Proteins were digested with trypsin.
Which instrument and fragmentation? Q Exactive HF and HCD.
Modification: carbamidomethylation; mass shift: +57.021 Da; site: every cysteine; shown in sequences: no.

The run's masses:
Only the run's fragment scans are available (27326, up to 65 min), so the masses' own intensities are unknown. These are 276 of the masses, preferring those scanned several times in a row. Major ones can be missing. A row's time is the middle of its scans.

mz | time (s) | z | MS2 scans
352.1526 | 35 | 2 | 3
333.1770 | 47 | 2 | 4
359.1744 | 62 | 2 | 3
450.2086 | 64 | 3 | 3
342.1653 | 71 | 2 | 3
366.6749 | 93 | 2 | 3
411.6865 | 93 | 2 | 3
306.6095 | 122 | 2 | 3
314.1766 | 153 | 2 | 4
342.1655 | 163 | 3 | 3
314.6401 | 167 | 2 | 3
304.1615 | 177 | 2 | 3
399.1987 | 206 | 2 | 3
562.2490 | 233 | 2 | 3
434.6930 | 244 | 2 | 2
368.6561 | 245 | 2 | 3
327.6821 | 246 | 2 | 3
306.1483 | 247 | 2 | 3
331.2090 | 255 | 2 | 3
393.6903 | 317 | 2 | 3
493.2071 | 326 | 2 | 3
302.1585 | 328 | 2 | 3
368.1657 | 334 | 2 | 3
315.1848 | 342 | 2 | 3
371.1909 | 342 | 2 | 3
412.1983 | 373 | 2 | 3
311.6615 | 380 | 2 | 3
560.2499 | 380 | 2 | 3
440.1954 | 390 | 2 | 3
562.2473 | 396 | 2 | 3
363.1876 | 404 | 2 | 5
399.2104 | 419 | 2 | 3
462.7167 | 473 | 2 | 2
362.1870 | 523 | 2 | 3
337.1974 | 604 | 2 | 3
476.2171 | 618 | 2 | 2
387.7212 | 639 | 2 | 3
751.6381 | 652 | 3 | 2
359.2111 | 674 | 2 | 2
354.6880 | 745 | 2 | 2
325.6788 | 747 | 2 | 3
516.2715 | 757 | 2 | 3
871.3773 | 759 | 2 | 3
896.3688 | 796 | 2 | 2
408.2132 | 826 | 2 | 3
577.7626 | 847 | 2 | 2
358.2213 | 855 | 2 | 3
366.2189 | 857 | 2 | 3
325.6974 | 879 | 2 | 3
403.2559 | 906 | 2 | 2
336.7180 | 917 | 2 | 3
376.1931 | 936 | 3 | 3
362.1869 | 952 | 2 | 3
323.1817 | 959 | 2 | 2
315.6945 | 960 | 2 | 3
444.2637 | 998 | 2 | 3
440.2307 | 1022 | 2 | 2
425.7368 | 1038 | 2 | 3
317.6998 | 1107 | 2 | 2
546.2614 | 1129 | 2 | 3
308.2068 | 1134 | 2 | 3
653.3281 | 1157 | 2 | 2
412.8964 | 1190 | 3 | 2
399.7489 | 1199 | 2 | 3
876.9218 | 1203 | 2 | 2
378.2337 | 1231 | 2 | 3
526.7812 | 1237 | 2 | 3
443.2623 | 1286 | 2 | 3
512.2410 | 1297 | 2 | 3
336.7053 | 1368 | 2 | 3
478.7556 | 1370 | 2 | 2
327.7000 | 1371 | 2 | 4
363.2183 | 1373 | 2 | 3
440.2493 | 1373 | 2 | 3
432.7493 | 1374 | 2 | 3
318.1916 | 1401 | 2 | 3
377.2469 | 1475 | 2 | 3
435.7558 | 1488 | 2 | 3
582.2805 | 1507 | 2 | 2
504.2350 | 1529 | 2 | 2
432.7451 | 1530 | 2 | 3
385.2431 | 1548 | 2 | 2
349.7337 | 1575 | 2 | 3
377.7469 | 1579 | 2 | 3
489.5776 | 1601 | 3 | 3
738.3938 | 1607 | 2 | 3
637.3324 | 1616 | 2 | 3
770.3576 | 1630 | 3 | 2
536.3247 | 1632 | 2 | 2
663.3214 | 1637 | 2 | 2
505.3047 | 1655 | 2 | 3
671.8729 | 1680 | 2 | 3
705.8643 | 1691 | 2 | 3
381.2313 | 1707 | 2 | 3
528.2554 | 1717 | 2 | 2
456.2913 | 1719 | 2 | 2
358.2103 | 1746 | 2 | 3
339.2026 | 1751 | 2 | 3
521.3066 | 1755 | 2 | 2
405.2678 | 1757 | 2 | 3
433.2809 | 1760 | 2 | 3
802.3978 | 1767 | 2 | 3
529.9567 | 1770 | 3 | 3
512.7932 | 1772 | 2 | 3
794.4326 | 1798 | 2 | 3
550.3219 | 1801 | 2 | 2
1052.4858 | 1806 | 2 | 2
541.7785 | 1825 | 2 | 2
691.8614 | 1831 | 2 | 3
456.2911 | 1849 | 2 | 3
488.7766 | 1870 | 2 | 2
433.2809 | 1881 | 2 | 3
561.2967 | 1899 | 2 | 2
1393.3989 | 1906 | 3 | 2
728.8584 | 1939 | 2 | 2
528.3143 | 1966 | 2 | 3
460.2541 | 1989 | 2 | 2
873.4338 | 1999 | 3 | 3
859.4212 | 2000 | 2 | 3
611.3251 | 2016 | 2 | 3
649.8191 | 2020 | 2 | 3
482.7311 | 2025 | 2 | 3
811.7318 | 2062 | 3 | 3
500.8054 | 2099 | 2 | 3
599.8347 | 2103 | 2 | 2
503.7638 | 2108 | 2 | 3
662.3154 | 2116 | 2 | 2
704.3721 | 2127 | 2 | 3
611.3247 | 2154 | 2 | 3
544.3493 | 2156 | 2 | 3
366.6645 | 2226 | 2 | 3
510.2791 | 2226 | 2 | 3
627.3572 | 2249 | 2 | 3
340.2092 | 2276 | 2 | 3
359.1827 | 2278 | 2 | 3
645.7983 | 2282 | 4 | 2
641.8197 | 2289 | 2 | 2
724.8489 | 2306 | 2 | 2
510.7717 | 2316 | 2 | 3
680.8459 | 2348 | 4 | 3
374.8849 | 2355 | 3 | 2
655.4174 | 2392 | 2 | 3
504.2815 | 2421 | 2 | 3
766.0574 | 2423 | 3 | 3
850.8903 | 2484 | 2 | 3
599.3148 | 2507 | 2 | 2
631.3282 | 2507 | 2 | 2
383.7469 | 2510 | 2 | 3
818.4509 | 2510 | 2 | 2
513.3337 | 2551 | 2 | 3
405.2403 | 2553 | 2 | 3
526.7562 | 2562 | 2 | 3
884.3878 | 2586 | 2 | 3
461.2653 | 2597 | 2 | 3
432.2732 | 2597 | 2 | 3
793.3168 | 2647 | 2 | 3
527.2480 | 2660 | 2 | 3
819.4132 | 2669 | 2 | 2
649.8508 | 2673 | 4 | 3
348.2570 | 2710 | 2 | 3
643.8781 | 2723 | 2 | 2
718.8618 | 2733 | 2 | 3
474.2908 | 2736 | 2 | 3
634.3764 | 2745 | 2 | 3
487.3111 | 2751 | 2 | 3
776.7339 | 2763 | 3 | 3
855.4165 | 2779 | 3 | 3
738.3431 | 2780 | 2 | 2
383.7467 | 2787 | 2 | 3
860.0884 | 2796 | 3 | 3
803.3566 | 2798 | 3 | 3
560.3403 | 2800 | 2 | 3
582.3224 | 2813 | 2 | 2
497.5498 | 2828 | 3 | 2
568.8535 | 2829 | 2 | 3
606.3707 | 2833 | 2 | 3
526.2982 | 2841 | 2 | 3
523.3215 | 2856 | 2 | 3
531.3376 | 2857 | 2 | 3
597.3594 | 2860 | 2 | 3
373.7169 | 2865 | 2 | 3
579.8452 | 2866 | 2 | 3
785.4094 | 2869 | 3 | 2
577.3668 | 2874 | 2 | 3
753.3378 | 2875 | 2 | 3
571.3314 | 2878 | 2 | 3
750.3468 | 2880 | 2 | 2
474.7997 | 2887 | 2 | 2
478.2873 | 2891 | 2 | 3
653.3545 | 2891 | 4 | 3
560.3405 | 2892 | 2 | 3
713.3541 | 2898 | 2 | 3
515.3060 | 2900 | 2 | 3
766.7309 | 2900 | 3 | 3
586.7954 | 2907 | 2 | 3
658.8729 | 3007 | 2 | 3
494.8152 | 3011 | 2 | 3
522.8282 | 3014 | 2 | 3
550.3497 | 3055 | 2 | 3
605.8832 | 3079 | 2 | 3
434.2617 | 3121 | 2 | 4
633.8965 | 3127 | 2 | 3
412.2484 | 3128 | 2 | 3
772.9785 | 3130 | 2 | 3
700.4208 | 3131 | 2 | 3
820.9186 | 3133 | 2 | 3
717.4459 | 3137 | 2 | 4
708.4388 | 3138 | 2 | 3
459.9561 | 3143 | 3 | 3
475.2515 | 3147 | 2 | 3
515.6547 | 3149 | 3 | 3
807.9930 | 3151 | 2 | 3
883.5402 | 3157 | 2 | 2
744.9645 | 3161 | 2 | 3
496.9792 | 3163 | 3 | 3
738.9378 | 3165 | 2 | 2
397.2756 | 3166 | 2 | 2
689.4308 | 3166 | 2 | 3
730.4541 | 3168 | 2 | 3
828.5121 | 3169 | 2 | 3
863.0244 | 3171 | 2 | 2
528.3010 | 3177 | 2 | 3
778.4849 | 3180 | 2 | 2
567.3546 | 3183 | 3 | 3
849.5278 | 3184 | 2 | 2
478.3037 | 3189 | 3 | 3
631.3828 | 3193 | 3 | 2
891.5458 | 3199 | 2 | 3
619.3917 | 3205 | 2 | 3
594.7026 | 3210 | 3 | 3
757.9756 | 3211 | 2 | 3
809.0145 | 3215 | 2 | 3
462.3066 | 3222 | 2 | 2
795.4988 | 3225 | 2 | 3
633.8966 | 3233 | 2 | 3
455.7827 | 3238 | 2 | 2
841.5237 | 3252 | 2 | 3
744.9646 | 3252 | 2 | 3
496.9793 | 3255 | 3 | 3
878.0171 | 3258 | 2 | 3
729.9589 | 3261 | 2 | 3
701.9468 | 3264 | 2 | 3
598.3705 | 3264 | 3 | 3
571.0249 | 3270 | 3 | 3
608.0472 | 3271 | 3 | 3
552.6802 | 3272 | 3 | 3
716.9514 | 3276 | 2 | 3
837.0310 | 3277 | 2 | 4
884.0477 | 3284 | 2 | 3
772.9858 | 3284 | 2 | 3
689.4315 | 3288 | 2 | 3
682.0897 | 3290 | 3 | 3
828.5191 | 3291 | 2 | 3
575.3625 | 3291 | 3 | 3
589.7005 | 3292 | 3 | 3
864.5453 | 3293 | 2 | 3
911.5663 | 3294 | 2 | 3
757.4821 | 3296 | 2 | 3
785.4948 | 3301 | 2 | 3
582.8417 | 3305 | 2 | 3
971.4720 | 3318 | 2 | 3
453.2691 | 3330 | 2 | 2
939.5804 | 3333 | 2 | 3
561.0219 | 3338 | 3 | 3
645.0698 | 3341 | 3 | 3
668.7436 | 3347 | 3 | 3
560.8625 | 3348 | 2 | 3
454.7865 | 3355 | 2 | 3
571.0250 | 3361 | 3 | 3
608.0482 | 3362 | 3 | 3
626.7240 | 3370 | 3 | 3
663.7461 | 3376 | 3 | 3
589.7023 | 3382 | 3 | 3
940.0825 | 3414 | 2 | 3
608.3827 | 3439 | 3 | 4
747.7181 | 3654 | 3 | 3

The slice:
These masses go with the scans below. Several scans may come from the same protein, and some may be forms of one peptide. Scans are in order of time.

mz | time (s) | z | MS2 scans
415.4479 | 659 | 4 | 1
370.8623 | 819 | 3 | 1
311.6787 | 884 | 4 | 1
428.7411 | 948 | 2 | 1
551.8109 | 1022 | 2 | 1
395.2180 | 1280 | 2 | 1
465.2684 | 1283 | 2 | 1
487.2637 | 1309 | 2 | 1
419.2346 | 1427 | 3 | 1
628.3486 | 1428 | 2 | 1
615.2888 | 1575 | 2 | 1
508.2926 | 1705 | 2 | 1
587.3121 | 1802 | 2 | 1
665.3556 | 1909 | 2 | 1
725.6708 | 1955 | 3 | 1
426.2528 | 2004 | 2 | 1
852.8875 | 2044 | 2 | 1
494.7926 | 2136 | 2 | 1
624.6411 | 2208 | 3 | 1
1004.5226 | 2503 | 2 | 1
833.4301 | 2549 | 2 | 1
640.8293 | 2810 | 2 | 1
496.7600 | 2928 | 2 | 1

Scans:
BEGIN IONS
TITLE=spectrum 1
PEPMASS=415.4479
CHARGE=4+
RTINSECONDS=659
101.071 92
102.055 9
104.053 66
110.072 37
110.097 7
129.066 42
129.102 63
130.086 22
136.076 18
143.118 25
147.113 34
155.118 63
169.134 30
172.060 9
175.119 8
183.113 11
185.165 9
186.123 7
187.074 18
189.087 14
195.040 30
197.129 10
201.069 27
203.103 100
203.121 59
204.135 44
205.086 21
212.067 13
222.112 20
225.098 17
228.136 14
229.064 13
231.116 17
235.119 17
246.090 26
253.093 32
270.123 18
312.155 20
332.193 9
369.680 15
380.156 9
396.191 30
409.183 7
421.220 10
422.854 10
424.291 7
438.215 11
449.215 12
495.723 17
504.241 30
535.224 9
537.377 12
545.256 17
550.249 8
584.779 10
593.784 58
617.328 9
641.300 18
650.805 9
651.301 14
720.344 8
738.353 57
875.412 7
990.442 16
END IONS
Best candidate: GAVMNPVDHPHGGGEGK (confident, 99%)
Fragment annotation: 101.071 [a2] | 104.053 [imm M] | 129.102 [y1-H2O] | 203.121 [int(VM-CO)] | 593.784 [y12++] | 738.353 [y8] | 204.135 [y2] | 129.066 [b2] | 110.072 [imm H] | 147.113 [y1] | 253.093 [int(DH)] | 396.191 [y12+++] | 504.241 [y6] | 169.134 [int(PV-CO)] | 246.090 [int(MN)] | 130.086 [y1-NH3] | 312.155 [int(PVD)] | 641.300 [y7] | 495.723 [y10++] | 225.098 [int(DH-CO)] | 545.256 [y11++] | 231.116 [int(VM)] | 235.119 [int(HP)] | 990.442 [y10] | 369.680 [y8++] | 228.136 [b3] | 449.215 [int(PVDH)] | 584.779 [y12-H2O++] | 197.129 [int(PV)] | 650.805 [y13++] | 535.224 [int(PHGGGE)] | 102.055 [imm E] | 720.344 [y8-H2O] | 875.412 [y9] | 186.123 [y2-H2O]

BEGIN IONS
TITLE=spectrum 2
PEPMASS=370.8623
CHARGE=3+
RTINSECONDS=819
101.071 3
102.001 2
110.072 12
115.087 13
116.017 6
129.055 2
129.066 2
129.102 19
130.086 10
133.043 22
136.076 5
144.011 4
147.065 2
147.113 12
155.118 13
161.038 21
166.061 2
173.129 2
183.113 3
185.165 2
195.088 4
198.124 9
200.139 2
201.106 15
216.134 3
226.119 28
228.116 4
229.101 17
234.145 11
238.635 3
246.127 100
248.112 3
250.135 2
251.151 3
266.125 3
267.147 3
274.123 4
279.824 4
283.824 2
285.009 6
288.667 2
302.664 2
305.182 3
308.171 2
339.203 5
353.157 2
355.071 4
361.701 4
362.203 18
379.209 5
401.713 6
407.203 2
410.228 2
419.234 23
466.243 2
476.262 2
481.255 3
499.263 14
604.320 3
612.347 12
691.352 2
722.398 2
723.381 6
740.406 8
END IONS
Best candidate: CIPQIHGASK (confident, 99%)
Fragment annotation: 246.127 [a2] | 226.119 [int(PQ)] | 419.234 [y8++] | 133.043 [a1] | 129.102 [y1-H2O] | 362.203 [y4] | 499.263 [y5] | 612.347 [y6] | 110.072 [imm H] | 147.113 [y1] | 234.145 [y2] | 130.086 [y1-NH3] | 198.124 [int(PQ-CO)] | 740.406 [y7] | 723.381 [y7-NH3] | 339.203 [int(IPQ)] | 379.209 [int(QIH)] | 361.701 [y7-H2O++] | 274.123 [b2] | 195.088 [int(HG)] | 279.824 [y8+++] | 216.134 [y2-H2O] | 305.182 [y3] | 266.125 [int(HGA)] | 604.320 [int(PQIHGA)] | 481.255 [y5-H2O] | 251.151 [int(IH)] | 101.071 [imm Q] | 722.398 [y7-H2O] | 410.228 [y8-H2O++] | 308.171 [int(IHG)] | 129.066 [int(GA)] | 353.157 [int(HGAS)] | 476.262 [int(PQIH)] | 250.135 [y5++]

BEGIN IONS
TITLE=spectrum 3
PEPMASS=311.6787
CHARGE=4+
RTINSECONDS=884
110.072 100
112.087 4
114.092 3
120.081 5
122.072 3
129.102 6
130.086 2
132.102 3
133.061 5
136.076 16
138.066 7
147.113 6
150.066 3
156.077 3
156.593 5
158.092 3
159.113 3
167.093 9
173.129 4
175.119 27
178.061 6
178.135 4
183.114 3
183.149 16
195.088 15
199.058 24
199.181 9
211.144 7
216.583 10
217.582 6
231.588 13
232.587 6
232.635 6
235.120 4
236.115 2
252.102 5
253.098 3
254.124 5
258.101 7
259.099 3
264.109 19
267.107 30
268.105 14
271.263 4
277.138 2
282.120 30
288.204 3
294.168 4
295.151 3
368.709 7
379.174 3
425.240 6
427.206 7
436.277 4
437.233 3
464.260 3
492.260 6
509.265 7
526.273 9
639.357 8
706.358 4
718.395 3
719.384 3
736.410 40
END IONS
Best candidate: ILSGHPLVDHR (confident, 99%)
Fragment annotation: 110.072 [imm H] | 736.410 [y6] | 282.120 [int(SGH)] | 175.119 [y1] | 264.109 [int(SGH-H2O)] | 526.273 [y4] | 199.181 [a2] | 639.357 [y5] | 368.709 [y6++] | 509.265 [y9++] | 427.206 [y3] | 425.240 [int(PLVD)] | 156.593 [y2++] | 294.168 [b6-H2O++] | 112.087 [imm R-NH3] | 379.174 [int(SGHP)] | 295.151 [y2-NH3] | 718.395 [y6-H2O] | 158.092 [y1-NH3] | 719.384 [y6-NH3]

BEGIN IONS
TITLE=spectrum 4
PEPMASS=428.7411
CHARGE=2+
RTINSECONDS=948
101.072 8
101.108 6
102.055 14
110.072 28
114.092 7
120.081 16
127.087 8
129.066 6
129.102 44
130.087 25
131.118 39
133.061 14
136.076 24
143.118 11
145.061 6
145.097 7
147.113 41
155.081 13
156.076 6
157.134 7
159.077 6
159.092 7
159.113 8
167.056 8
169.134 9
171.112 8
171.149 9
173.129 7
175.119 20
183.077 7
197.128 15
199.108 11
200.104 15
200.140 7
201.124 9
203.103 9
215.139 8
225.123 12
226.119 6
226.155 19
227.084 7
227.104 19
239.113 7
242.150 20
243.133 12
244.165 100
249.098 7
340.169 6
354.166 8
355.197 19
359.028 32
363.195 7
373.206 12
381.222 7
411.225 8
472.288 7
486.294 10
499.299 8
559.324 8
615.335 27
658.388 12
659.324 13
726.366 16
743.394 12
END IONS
Best candidate: LQELEPK (confident, 99%)
Fragment annotation: 244.165 [y2] | 129.102 [y1-H2O] | 147.113 [y1] | 615.335 [y5] | 130.087 [y1-NH3] | 242.150 [b2] | 226.155 [y2-H2O] | 355.197 [y3-H2O] | 726.366 [y6-NH3] | 102.055 [imm E] | 743.394 [y6] | 225.123 [b2-NH3] | 373.206 [y3] | 486.294 [y4] | 354.166 [b3-NH3] | 101.072 [imm Q] | 363.195 [y6-H2O++] | 101.108 [imm K]

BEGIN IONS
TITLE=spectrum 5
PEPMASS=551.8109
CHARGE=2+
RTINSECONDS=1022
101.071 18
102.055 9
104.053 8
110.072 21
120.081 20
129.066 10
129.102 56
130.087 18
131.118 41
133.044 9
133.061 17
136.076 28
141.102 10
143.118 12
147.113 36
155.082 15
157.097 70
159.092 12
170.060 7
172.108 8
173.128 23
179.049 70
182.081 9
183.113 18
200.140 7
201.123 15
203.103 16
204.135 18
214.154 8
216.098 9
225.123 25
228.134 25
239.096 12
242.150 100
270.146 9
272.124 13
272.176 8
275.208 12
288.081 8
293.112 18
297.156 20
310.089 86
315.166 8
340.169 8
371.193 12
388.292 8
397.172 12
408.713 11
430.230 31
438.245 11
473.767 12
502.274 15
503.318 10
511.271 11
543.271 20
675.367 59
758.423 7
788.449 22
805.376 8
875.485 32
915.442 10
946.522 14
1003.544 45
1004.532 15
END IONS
Best candidate: VGASIGDDLKK (confident, 99%)
Fragment annotation: 157.097 [b2] | 675.367 [y6] | 129.102 [a2] | 1003.544 [y10] | 147.113 [y1] | 875.485 [y8] | 228.134 [b3] | 788.449 [y7] | 297.156 [b4-H2O] | 130.087 [y1-NH3] | 502.274 [y10++] | 946.522 [y9] | 275.208 [y2] | 473.767 [y9++] | 438.245 [y8++] | 503.318 [y4] | 216.098 [int(GAS)] | 315.166 [b4] | 288.081 [int(GDD)] | 388.292 [y3] | 200.140 [a3]

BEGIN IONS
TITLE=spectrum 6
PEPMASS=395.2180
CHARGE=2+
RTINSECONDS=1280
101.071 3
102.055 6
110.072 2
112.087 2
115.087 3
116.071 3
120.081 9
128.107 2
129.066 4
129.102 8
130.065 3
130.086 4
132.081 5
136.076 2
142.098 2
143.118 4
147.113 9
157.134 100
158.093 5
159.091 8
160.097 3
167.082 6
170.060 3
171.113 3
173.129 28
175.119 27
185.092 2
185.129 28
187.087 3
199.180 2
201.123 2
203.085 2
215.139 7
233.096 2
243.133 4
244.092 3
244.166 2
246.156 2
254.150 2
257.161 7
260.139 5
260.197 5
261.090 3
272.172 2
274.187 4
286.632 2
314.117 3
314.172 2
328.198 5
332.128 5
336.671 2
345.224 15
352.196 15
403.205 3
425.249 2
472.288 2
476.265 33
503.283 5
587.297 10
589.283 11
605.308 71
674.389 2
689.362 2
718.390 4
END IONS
Best candidate: ALEMAVR (confident, 99%)
Fragment annotation: 157.134 [a2] | 605.308 [y5] | 476.265 [y4] | 185.129 [b2] | 175.119 [y1] | 345.224 [y3] | 587.297 [y5-H2O] | 257.161 [y2-NH3] | 215.139 [int(LE-CO)] | 102.055 [imm E] | 158.093 [y1-NH3] | 332.128 [int(EMA)] | 328.198 [y3-NH3] | 274.187 [y2] | 243.133 [int(LE)] | 143.118 [int(AV-CO)] | 718.390 [y6] | 261.090 [int(EM)] | 171.113 [int(AV)] | 314.117 [int(EMA-H2O)] | 233.096 [int(EM-CO)] | 314.172 [b3] | 203.085 [int(MA)] | 112.087 [imm R-NH3]

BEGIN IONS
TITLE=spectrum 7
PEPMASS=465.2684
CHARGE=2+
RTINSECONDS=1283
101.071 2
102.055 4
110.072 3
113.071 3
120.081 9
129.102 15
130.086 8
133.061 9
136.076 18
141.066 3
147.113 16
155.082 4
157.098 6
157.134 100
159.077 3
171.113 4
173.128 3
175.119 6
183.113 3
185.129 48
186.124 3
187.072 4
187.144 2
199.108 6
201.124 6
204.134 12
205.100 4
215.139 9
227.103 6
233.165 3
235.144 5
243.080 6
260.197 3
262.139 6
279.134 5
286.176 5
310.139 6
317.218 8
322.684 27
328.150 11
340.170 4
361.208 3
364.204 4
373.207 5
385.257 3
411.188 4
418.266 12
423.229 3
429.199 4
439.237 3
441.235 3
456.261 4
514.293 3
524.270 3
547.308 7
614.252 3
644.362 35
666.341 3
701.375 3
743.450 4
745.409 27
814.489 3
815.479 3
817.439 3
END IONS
Best candidate: AITPETLGK (confident, 99%)
Fragment annotation: 157.134 [a2] | 185.129 [b2] | 644.362 [y6] | 745.409 [y7] | 322.684 [y6++] | 147.113 [y1] | 129.102 [y1-H2O] | 204.134 [y2] | 418.266 [y4] | 328.150 [int(TPE)] | 215.139 [int(IT)] | 130.086 [y1-NH3] | 317.218 [y3] | 547.308 [y5] | 227.103 [int(PE)] | 199.108 [int(TP)] | 201.124 [y4-NH3++] | 310.139 [int(TPE-H2O)] | 373.207 [y7++] | 286.176 [b3] | 102.055 [imm E] | 171.113 [int(LG)] | 429.199 [int(TPET)] | 364.204 [y7-H2O++] | 456.261 [precursor-H2O++] | 441.235 [int(ITPE)] | 186.124 [y2-H2O] | 187.144 [int(IT-CO)]

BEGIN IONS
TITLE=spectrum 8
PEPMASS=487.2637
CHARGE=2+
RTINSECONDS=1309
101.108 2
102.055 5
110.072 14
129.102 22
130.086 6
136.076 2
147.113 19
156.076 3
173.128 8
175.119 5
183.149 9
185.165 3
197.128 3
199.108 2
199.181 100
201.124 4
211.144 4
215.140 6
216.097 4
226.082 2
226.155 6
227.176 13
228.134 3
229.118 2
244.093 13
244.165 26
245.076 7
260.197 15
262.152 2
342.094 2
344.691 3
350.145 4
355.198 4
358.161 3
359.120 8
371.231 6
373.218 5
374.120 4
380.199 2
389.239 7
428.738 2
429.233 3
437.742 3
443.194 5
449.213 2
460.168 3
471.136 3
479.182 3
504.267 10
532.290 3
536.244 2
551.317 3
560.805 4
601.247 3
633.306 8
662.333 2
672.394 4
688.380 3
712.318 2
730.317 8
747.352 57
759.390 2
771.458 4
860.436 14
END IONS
Best candidate: LINEDELK (confident, 99%)
Fragment annotation: 199.181 [a2] | 747.352 [y6] | 129.102 [y1-H2O] | 147.113 [y1] | 260.197 [y2] | 860.436 [y7] | 244.093 [int(NE)] | 227.176 [b2] | 504.267 [y4] | 359.120 [int(NED)] | 633.306 [y5] | 245.076 [int(ED)] | 389.239 [y3] | 130.086 [y1-NH3] | 371.231 [y3-H2O] | 102.055 [imm E] | 216.097 [int(NE-CO)] | 374.120 [int(EDE)] | 358.161 [int(DEL)] | 228.134 [int(IN)] | 226.082 [int(NE-H2O)] | 101.108 [imm K]

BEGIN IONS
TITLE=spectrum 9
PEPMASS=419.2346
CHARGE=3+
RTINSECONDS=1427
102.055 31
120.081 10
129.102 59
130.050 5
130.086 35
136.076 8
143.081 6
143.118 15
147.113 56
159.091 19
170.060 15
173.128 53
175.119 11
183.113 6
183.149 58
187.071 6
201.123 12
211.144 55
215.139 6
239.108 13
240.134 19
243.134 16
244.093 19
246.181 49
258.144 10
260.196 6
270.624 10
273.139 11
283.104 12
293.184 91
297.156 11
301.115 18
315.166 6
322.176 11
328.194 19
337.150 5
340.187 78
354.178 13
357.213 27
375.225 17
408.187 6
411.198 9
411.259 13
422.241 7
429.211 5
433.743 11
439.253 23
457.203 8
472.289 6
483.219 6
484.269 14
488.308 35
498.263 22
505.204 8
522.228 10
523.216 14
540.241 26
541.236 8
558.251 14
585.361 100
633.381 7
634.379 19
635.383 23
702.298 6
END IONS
Best candidate: EKNEGLPLEVK (confident, 99%)
Fragment annotation: 585.361 [y5] | 293.184 [y5++] | 340.187 [int(PLE)] | 129.102 [y1-H2O] | 183.149 [int(LP-CO)] | 147.113 [y1] | 211.144 [int(LP)] | 246.181 [y2] | 488.308 [y4] | 130.086 [y1-NH3] | 102.055 [a1] | 357.213 [y3-H2O] | 540.241 [b5-H2O] | 439.253 [int(PLEV)] | 244.093 [int(NE)] | 240.134 [b2-H2O] | 301.115 [int(NEG)] | 375.225 [y3] | 243.134 [int(LE)] | 558.251 [b5] | 354.178 [b3-H2O] | 283.104 [int(NEG-H2O)] | 322.176 [int(PLE-H2O)] | 270.624 [b5-H2O++] | 258.144 [b2] | 483.219 [b4-H2O] | 215.139 [int(LE-CO)] | 187.071 [int(EG)] | 429.211 [int(KNEG)]

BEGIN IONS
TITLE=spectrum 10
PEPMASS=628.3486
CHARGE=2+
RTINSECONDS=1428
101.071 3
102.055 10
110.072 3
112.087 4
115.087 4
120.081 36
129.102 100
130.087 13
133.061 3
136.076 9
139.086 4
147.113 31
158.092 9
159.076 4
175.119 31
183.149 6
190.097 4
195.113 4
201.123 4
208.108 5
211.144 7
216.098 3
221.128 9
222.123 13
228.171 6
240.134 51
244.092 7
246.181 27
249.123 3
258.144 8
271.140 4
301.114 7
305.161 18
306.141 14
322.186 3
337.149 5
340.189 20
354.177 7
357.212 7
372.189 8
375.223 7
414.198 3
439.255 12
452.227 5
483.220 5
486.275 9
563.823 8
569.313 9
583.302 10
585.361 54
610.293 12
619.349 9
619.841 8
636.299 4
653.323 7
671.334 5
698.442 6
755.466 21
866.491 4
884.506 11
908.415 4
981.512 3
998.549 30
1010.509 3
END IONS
Same neutral mass as scan 9, at another charge and at about the same time. Shared peaks include scan 9's b2, y1, y2, y3 and y5.
Best candidate: EKNEGLPLEVK (confident, 99%)
Fragment annotation: 129.102 [y1-H2O] | 585.361 [y5] | 240.134 [b2-H2O] | 147.113 [y1] | 998.549 [y9] | 246.181 [y2] | 755.466 [y7] | 340.189 [int(PLE)] | 130.087 [y1-NH3] | 439.255 [int(PLEV)] | 884.506 [y8] | 102.055 [a1] | 619.349 [precursor-H2O++] | 258.144 [b2] | 563.823 [y10++] | 372.189 [b3] | 619.841 [precursor-NH3++] | 653.323 [b6-H2O] | 375.223 [y3] | 357.212 [y3-H2O] | 354.177 [b3-H2O] | 211.144 [int(LP)] | 301.114 [int(NEG)] | 244.092 [int(NE)] | 183.149 [int(LP-CO)] | 698.442 [y6] | 228.171 [y2-H2O] | 483.220 [b4-H2O] | 671.334 [b6] | 866.491 [y8-H2O] | 1010.509 [b9] | 216.098 [int(NE-CO)] | 981.512 [y9-NH3] | 414.198 [int(NEGL)]

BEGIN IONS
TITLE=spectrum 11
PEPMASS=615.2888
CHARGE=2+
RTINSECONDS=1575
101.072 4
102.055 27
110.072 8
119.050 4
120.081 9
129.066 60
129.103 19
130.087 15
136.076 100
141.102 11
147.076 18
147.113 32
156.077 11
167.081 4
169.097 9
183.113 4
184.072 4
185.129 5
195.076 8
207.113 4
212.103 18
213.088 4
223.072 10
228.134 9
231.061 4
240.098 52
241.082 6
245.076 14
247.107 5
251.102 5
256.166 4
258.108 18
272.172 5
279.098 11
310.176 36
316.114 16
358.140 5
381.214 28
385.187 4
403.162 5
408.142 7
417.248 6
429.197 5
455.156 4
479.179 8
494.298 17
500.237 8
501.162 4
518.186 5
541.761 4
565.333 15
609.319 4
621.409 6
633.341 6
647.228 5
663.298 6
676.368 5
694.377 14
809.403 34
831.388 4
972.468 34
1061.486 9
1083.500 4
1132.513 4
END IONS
Best candidate: EQYDEALAYK (confident, 99%)
Fragment annotation: 136.076 [imm Y] | 240.098 [b2-H2O] | 310.176 [y2] | 972.468 [y8] | 809.403 [y7] | 147.113 [y1] | 381.214 [y3] | 102.055 [a1] | 129.103 [y1-H2O] | 258.108 [b2] | 494.298 [y4] | 316.114 [int(DEA)] | 130.087 [y1-NH3] | 565.333 [y5] | 694.377 [y6] | 245.076 [int(DE)] | 279.098 [int(YD)] | 479.179 [int(YDEA)] | 408.142 [int(YDE)] | 241.082 [b2-NH3] | 518.186 [b4-H2O] | 251.102 [int(YD-CO)] | 429.197 [int(DEAL)] | 185.129 [int(AL)] | 676.368 [y6-H2O] | 647.228 [b5-H2O] | 403.162 [b3-H2O] | 541.761 [y9-H2O++] | 1083.500 [y9-NH3] | 256.166 [int(ALA)] | 101.072 [imm Q]

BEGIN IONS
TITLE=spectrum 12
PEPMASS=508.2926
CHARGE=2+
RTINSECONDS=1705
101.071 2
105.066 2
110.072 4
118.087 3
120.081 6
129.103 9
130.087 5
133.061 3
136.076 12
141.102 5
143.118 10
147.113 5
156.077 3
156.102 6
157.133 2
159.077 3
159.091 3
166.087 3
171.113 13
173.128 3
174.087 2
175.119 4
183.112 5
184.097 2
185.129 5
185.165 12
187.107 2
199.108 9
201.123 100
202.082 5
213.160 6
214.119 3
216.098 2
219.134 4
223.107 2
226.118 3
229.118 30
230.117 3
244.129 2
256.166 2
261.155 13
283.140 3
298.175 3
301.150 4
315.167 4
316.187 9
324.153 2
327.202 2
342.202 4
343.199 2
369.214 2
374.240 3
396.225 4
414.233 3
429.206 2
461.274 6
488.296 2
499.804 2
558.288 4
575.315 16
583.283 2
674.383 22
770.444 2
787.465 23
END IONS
Best candidate: DIIVNSLNK (confident, 99%)
Fragment annotation: 201.123 [a2] | 229.118 [b2] | 787.465 [y7] | 674.383 [y6] | 575.315 [y5] | 261.155 [y2] | 185.165 [int(IV-CO)] | 129.103 [y1-H2O] | 461.274 [y4] | 213.160 [int(IV)] | 147.113 [y1] | 130.087 [y1-NH3] | 202.082 [int(NS)] | 342.202 [b3] | 315.167 [int(NSL)] | 558.288 [y5-NH3] | 301.150 [int(VNS)] | 374.240 [y3] | 214.119 [int(VN)] | 414.233 [int(IVNS)] | 283.140 [int(VNS-H2O)] | 327.202 [int(IVN)] | 244.129 [y2-NH3] | 770.444 [y7-NH3] | 174.087 [int(NS-CO)] | 429.206 [int(NSLN)]

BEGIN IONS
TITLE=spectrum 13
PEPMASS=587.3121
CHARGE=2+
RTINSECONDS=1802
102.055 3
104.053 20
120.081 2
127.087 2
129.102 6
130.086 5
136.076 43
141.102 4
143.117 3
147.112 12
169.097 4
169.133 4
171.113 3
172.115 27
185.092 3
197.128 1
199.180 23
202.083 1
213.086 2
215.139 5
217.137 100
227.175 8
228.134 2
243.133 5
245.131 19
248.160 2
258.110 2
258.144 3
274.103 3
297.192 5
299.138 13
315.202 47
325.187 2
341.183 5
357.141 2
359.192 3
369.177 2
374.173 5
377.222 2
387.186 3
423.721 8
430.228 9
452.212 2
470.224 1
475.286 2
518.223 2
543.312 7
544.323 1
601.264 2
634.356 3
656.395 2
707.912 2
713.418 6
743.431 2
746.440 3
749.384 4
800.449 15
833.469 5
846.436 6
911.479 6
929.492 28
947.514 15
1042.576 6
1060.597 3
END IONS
Best candidate: MIESGIIDPAK (confident, 99%)
Fragment annotation: 217.137 [a2] | 315.202 [y3] | 929.492 [y9] | 199.180 [int(II-CO)] | 104.053 [imm M] | 245.131 [b2] | 800.449 [y8] | 147.112 [y1] | 430.228 [y4] | 227.175 [int(II)] | 543.312 [y5] | 713.418 [y7] | 911.479 [y9-H2O] | 129.102 [y1-H2O] | 1042.576 [y10] | 130.086 [y1-NH3] | 374.173 [b3] | 243.133 [int(IE)] | 297.192 [y3-H2O] | 215.139 [int(IE-CO)] | 141.102 [int(PA-CO)] | 169.097 [int(PA)] | 143.117 [int(GI-CO)] | 102.055 [imm E] | 387.186 [int(IESG)] | 171.113 [int(GI)] | 274.103 [int(ESG)] | 258.144 [int(SGI)] | 185.092 [int(DP-CO)] | 213.086 [int(DP)] | 656.395 [y6] | 518.223 [b5]

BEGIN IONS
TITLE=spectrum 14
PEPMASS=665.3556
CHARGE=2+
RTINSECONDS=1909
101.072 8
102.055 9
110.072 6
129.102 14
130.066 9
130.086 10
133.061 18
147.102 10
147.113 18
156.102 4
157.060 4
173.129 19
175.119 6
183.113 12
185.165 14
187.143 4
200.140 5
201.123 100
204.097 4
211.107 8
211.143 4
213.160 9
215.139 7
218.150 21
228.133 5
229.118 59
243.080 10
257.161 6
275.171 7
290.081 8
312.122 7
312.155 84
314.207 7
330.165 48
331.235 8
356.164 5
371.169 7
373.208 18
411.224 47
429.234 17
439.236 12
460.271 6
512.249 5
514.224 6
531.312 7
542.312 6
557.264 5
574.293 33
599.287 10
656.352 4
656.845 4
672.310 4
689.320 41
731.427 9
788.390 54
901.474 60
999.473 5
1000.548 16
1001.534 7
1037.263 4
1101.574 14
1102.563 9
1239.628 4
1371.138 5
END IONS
Best candidate: DLTVIVDGGGQQK (confident, 99%)
Fragment annotation: 201.123 [a2] | 312.155 [b3-H2O] | 901.474 [y9] | 229.118 [b2] | 788.390 [y8] | 330.165 [b3] | 411.224 [b4-H2O] | 689.320 [y7] | 574.293 [y6] | 147.113 [y1] | 429.234 [b4] | 1000.548 [y10] | 185.165 [int(VI-CO)] | 129.102 [y1-H2O] | 130.086 [y1-NH3] | 213.160 [int(VI)] | 211.107 [b2-H2O] | 101.072 [imm Q] | 371.169 [int(GGQQ)] | 275.171 [y2] | 314.207 [int(LTV)] | 215.139 [int(LT)] | 542.312 [b5] | 257.161 [y2-H2O] | 557.264 [y6-NH3] | 187.143 [int(LT-CO)] | 656.845 [precursor-NH3++] | 656.352 [precursor-H2O++]

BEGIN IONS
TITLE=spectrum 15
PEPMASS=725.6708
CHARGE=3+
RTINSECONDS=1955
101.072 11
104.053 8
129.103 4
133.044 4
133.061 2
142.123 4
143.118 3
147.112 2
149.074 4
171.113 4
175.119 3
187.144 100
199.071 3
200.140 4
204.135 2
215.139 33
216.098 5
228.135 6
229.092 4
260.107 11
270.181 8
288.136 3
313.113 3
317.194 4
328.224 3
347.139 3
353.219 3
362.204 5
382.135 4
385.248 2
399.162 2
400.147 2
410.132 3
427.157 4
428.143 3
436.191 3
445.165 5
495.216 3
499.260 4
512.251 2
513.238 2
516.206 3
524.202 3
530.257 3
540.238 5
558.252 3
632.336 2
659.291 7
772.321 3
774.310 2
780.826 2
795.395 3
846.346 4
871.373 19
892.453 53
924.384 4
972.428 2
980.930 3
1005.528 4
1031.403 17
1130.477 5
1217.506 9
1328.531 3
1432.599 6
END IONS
Best candidate: TILGVMQSQSVCPDCHGTGK (confident, 99%)
Fragment annotation: 187.144 [a2] | 215.139 [b2] | 871.373 [y8] | 1031.403 [y9] | 260.107 [int(MQ)] | 101.072 [imm Q] | 1217.506 [y11] | 270.181 [int(LGV)] | 104.053 [imm M] | 659.291 [y6] | 1432.599 [y13] | 1130.477 [y10] | 362.204 [y4] | 216.098 [int(QS)] | 133.044 [imm C(cam)] | 129.103 [y1-H2O] | 846.346 [y15++] | 499.260 [y5] | 924.384 [y17++] | 171.113 [int(LG)] | 980.930 [y18++] | 143.118 [int(LG-CO)] | 1328.531 [y12-NH3] | 772.321 [y14-NH3++] | 516.206 [y9++] | 328.224 [b3] | 436.191 [y8++] | 288.136 [int(GVM)] | 347.139 [int(MQS)] | 780.826 [y14++] | 204.135 [y2] | 385.248 [b4] | 774.310 [y7] | 147.112 [y1] | 972.428 [y18-NH3++]
Another precursor seems to contribute: ESNNLPYSLDAAR [z=2] - 175.119 [y1] | 317.194 [y3] | 445.165 [b4] | 558.252 [b5] | 632.336 [y6] | 795.395 [y7] | 892.453 [y8]

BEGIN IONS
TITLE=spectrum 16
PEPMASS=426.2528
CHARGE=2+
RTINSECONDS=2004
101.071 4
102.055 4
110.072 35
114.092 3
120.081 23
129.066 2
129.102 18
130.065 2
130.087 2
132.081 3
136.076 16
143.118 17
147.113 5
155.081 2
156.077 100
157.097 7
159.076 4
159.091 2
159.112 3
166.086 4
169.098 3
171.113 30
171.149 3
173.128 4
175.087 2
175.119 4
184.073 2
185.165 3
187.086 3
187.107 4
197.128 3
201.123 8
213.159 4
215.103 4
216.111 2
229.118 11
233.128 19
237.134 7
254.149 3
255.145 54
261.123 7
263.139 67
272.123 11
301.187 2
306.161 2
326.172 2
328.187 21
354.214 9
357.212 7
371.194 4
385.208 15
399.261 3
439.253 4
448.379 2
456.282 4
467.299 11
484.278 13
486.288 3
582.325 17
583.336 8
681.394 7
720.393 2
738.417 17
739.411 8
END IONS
Best candidate: LGVDIVVH (confident, 99%)
Fragment annotation: 156.077 [y1] | 255.145 [y2] | 110.072 [imm H] | 171.113 [b2] | 328.187 [int(VDI)] | 129.102 [int(GV-CO)] | 582.325 [y5] | 738.417 [y7] | 143.118 [a2] | 385.208 [b4] | 229.118 [int(DI)] | 467.299 [y4] | 272.123 [int(GVD)] | 354.214 [y3] | 201.123 [int(DI-CO)] | 157.097 [int(GV)] | 357.212 [a4] | 237.134 [y2-H2O] | 681.394 [y6] | 215.103 [int(VD)] | 213.159 [int(IV)] | 187.107 [int(VD-CO)] | 185.165 [int(IV-CO)]

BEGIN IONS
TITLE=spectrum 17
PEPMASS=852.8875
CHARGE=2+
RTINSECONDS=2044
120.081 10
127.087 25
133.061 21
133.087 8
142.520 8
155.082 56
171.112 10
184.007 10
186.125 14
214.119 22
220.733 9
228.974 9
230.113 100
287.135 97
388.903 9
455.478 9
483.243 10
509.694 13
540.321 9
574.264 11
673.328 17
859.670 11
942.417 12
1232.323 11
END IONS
Best candidate: NVTCVVAACENSIGPN (probable, 90%)
Fragment annotation: 230.113 [y2] | 287.135 [y3] | 155.082 [int(GP)] | 127.087 [int(GP-CO)] | 214.119 [b2] | 133.061 [y1] | 673.328 [b6] | 186.125 [a2] | 574.264 [b5] | 171.112 [int(VA)]

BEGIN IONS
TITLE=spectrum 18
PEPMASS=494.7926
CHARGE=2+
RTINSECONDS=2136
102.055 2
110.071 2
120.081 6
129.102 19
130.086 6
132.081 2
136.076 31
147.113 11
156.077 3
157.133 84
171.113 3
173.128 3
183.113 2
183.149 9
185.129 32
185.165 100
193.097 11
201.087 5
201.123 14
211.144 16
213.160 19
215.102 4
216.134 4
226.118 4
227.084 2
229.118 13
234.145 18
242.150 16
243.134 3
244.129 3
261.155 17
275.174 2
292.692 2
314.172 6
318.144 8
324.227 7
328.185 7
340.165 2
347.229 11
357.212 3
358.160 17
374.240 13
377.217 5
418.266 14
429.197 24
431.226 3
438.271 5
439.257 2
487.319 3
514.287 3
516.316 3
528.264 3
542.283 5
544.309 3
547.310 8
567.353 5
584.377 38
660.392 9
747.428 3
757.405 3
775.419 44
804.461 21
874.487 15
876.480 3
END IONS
Best candidate: ALGYPLLNK (confident, 98%)
Fragment annotation: 157.133 [a2] | 584.377 [y5] | 185.129 [b2] | 136.076 [imm Y] | 804.461 [y7] | 129.102 [y1-H2O] | 261.155 [y2] | 242.150 [b3] | 374.240 [y3] | 147.113 [y1] | 318.144 [int(GYP)] | 324.227 [int(PLL)] | 130.086 [y1-NH3] | 438.271 [int(PLLN)] | 567.353 [y5-NH3] | 244.129 [y2-NH3] | 487.319 [y4] | 431.226 [int(LGYP)] | 357.212 [y3-NH3] | 292.692 [y5++]
Another precursor seems to contribute: IVDLEALSK [z=2] - 213.160 [b2] | 234.145 [y2] | 328.185 [b3] | 347.229 [y3] | 418.266 [y4] | 547.310 [y5] | 660.392 [y6] | 775.419 [y7] | 874.487 [y8]

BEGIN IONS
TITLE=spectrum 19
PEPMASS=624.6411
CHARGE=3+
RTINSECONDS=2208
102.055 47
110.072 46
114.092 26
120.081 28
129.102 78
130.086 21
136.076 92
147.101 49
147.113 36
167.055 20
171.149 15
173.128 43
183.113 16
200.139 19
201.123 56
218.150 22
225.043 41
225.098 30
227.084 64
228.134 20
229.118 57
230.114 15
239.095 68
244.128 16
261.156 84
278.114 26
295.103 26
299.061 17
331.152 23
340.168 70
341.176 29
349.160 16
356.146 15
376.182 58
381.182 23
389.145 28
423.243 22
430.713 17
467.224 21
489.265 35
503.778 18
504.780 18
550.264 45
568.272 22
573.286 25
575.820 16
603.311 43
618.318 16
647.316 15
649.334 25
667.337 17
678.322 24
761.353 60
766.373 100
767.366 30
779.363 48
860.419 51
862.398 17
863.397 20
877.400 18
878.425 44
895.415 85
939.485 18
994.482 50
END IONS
Best candidate: NPHSIETVVEYNLDNK (confident, 99%)
Fragment annotation: 766.373 [y6] | 136.076 [imm Y] | 895.415 [y7] | 261.156 [y2] | 129.102 [y1-H2O] | 761.353 [b7-H2O] | 376.182 [y3] | 229.118 [int(VE)] | 201.123 [int(SI)] | 860.419 [b8-H2O] | 994.482 [y8] | 779.363 [b7] | 102.055 [imm E] | 110.072 [imm H] | 878.425 [b8] | 603.311 [y5] | 173.128 [int(SI-CO)] | 147.113 [y1] | 489.265 [y4] | 225.098 [int(HS)] | 278.114 [int(YN)] | 678.322 [b6] | 331.152 [b3-H2O] | 381.182 [b7-H2O++] | 467.224 [int(HSIE)] | 130.086 [y1-NH3] | 863.397 [b15++] | 228.134 [int(NL)] | 200.139 [int(NL-CO)] | 877.400 [y7-H2O] | 430.713 [b8-H2O++] | 244.128 [y2-NH3] | 349.160 [b3] | 183.113 [int(SI-H2O)]

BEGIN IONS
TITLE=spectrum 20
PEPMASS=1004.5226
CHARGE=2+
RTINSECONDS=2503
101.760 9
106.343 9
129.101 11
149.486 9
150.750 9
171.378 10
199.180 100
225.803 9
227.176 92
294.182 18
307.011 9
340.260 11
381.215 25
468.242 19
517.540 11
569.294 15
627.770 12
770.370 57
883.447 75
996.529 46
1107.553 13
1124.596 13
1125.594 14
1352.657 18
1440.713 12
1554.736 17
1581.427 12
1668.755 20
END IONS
Best candidate: ILLDNSNNQILSNTSSFK (confident, 99%)
Fragment annotation: 199.180 [a2] | 227.176 [b2] | 883.447 [y8] | 770.370 [y7] | 996.529 [y9] | 381.215 [y3] | 468.242 [y4] | 294.182 [y2] | 569.294 [y5] | 1125.594 [b10] | 1107.553 [y10-NH3] | 1124.596 [y10] | 340.260 [b3] | 129.101 [y1-H2O]

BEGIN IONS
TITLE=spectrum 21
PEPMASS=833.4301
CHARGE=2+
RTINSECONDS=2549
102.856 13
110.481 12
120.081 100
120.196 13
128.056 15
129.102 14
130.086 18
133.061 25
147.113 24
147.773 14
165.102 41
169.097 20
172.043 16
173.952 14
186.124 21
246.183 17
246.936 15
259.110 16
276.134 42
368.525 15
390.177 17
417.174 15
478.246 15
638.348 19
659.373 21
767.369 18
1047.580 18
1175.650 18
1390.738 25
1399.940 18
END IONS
Best candidate: FQNTQFQIANLDVK (confident, 99%)
Fragment annotation: 120.081 [imm F] | 276.134 [b2] | 1390.738 [y12] | 147.113 [y1] | 659.373 [y6] | 1175.650 [y10] | 1047.580 [y9] | 130.086 [y1-NH3] | 246.183 [y2] | 390.177 [b3] | 259.110 [b2-NH3] | 129.102 [y1-H2O]

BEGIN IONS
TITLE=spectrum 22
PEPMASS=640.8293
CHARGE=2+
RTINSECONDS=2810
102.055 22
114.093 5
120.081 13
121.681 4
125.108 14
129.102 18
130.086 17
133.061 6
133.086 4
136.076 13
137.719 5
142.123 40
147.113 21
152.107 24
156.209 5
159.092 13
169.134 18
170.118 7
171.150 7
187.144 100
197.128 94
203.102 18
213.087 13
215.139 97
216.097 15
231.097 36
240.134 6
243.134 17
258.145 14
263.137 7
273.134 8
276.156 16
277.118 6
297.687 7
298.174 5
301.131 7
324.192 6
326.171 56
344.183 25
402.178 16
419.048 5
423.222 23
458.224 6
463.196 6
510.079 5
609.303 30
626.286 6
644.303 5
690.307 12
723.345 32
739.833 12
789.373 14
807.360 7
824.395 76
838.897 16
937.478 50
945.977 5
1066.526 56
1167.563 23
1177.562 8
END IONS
Best candidate: LTEITNWFEK (confident, 99%)
Fragment annotation: 187.144 [a2] | 215.139 [b2] | 197.128 [b2-H2O] | 824.395 [y6] | 1066.526 [y8] | 326.171 [b3-H2O] | 937.478 [y7] | 231.097 [int(TE)] | 723.345 [y5] | 609.303 [y4] | 344.183 [b3] | 423.222 [y3] | 1167.563 [y9] | 102.055 [imm E] | 147.113 [y1] | 129.102 [y1-H2O] | 203.102 [int(TE-CO)] | 243.134 [int(EI)] | 130.086 [y1-NH3] | 402.178 [int(TNW)] | 276.156 [y2] | 216.097 [int(TN)] | 258.145 [y2-H2O] | 213.087 [int(TE-H2O)] | 159.092 [imm W] | 120.081 [imm F] | 273.134 [int(NW-CO)] | 807.360 [y6-NH3] | 301.131 [int(NW)] | 463.196 [int(WFE)] | 277.118 [int(FE)] | 458.224 [int(EITN)]

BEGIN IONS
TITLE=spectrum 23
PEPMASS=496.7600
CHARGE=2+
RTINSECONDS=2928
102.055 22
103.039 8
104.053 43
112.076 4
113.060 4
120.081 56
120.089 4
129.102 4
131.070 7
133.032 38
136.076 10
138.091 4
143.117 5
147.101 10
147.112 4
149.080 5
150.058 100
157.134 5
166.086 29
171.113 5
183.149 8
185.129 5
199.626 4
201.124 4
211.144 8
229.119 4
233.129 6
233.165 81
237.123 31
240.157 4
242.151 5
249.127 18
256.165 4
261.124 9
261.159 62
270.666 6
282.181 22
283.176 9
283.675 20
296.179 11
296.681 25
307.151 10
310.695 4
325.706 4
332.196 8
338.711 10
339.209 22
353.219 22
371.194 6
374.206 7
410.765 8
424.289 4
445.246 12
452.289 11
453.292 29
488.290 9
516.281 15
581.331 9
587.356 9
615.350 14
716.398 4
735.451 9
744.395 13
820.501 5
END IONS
Best candidate: YPLAAVEVM (confident, 99%)
Fragment annotation: 150.058 [y1] | 104.053 [imm M] | 282.181 [int(PLA)] | 102.055 [imm E] | 353.219 [int(PLAA)] | 249.127 [y2] | 516.281 [b5] | 615.350 [b6] | 744.395 [b7] | 445.246 [b4] | 452.289 [int(PLAAV)] | 136.076 [imm Y] | 587.356 [a6] | 581.331 [int(PLAAVE)] | 488.290 [a5] | 261.124 [b2] | 374.206 [b3] | 233.129 [a2] | 371.194 [int(AAVE)] | 242.151 [int(AAV)] | 716.398 [a7] | 256.165 [int(LAA)]

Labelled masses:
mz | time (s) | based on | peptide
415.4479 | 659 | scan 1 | GAVMNPVDHPHGGGEGK
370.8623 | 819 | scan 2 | CIPQIHGASK
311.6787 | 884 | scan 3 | ILSGHPLVDHR
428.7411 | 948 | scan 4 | LQELEPK
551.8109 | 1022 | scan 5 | VGASIGDDLKK
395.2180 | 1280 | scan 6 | ALEMAVR
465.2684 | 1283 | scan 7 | AITPETLGK
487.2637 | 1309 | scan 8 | LINEDELK
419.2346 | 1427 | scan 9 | EKNEGLPLEVK
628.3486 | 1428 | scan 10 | EKNEGLPLEVK
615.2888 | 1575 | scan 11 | EQYDEALAYK
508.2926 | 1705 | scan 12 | DIIVNSLNK
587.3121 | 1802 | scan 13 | MIESGIIDPAK
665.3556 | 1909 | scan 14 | DLTVIVDGGGQQK
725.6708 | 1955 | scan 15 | TILGVMQSQSVCPDCHGTGK
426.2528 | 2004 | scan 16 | LGVDIVVH
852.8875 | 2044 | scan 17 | NVTCVVAACENSIGPN
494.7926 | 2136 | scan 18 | ALGYPLLNK
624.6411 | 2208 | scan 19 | NPHSIETVVEYNLDNK
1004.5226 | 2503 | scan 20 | ILLDNSNNQILSNTSSFK
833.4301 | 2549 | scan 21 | FQNTQFQIANLDVK
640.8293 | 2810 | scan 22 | LTEITNWFEK
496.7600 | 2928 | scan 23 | YPLAAVEVM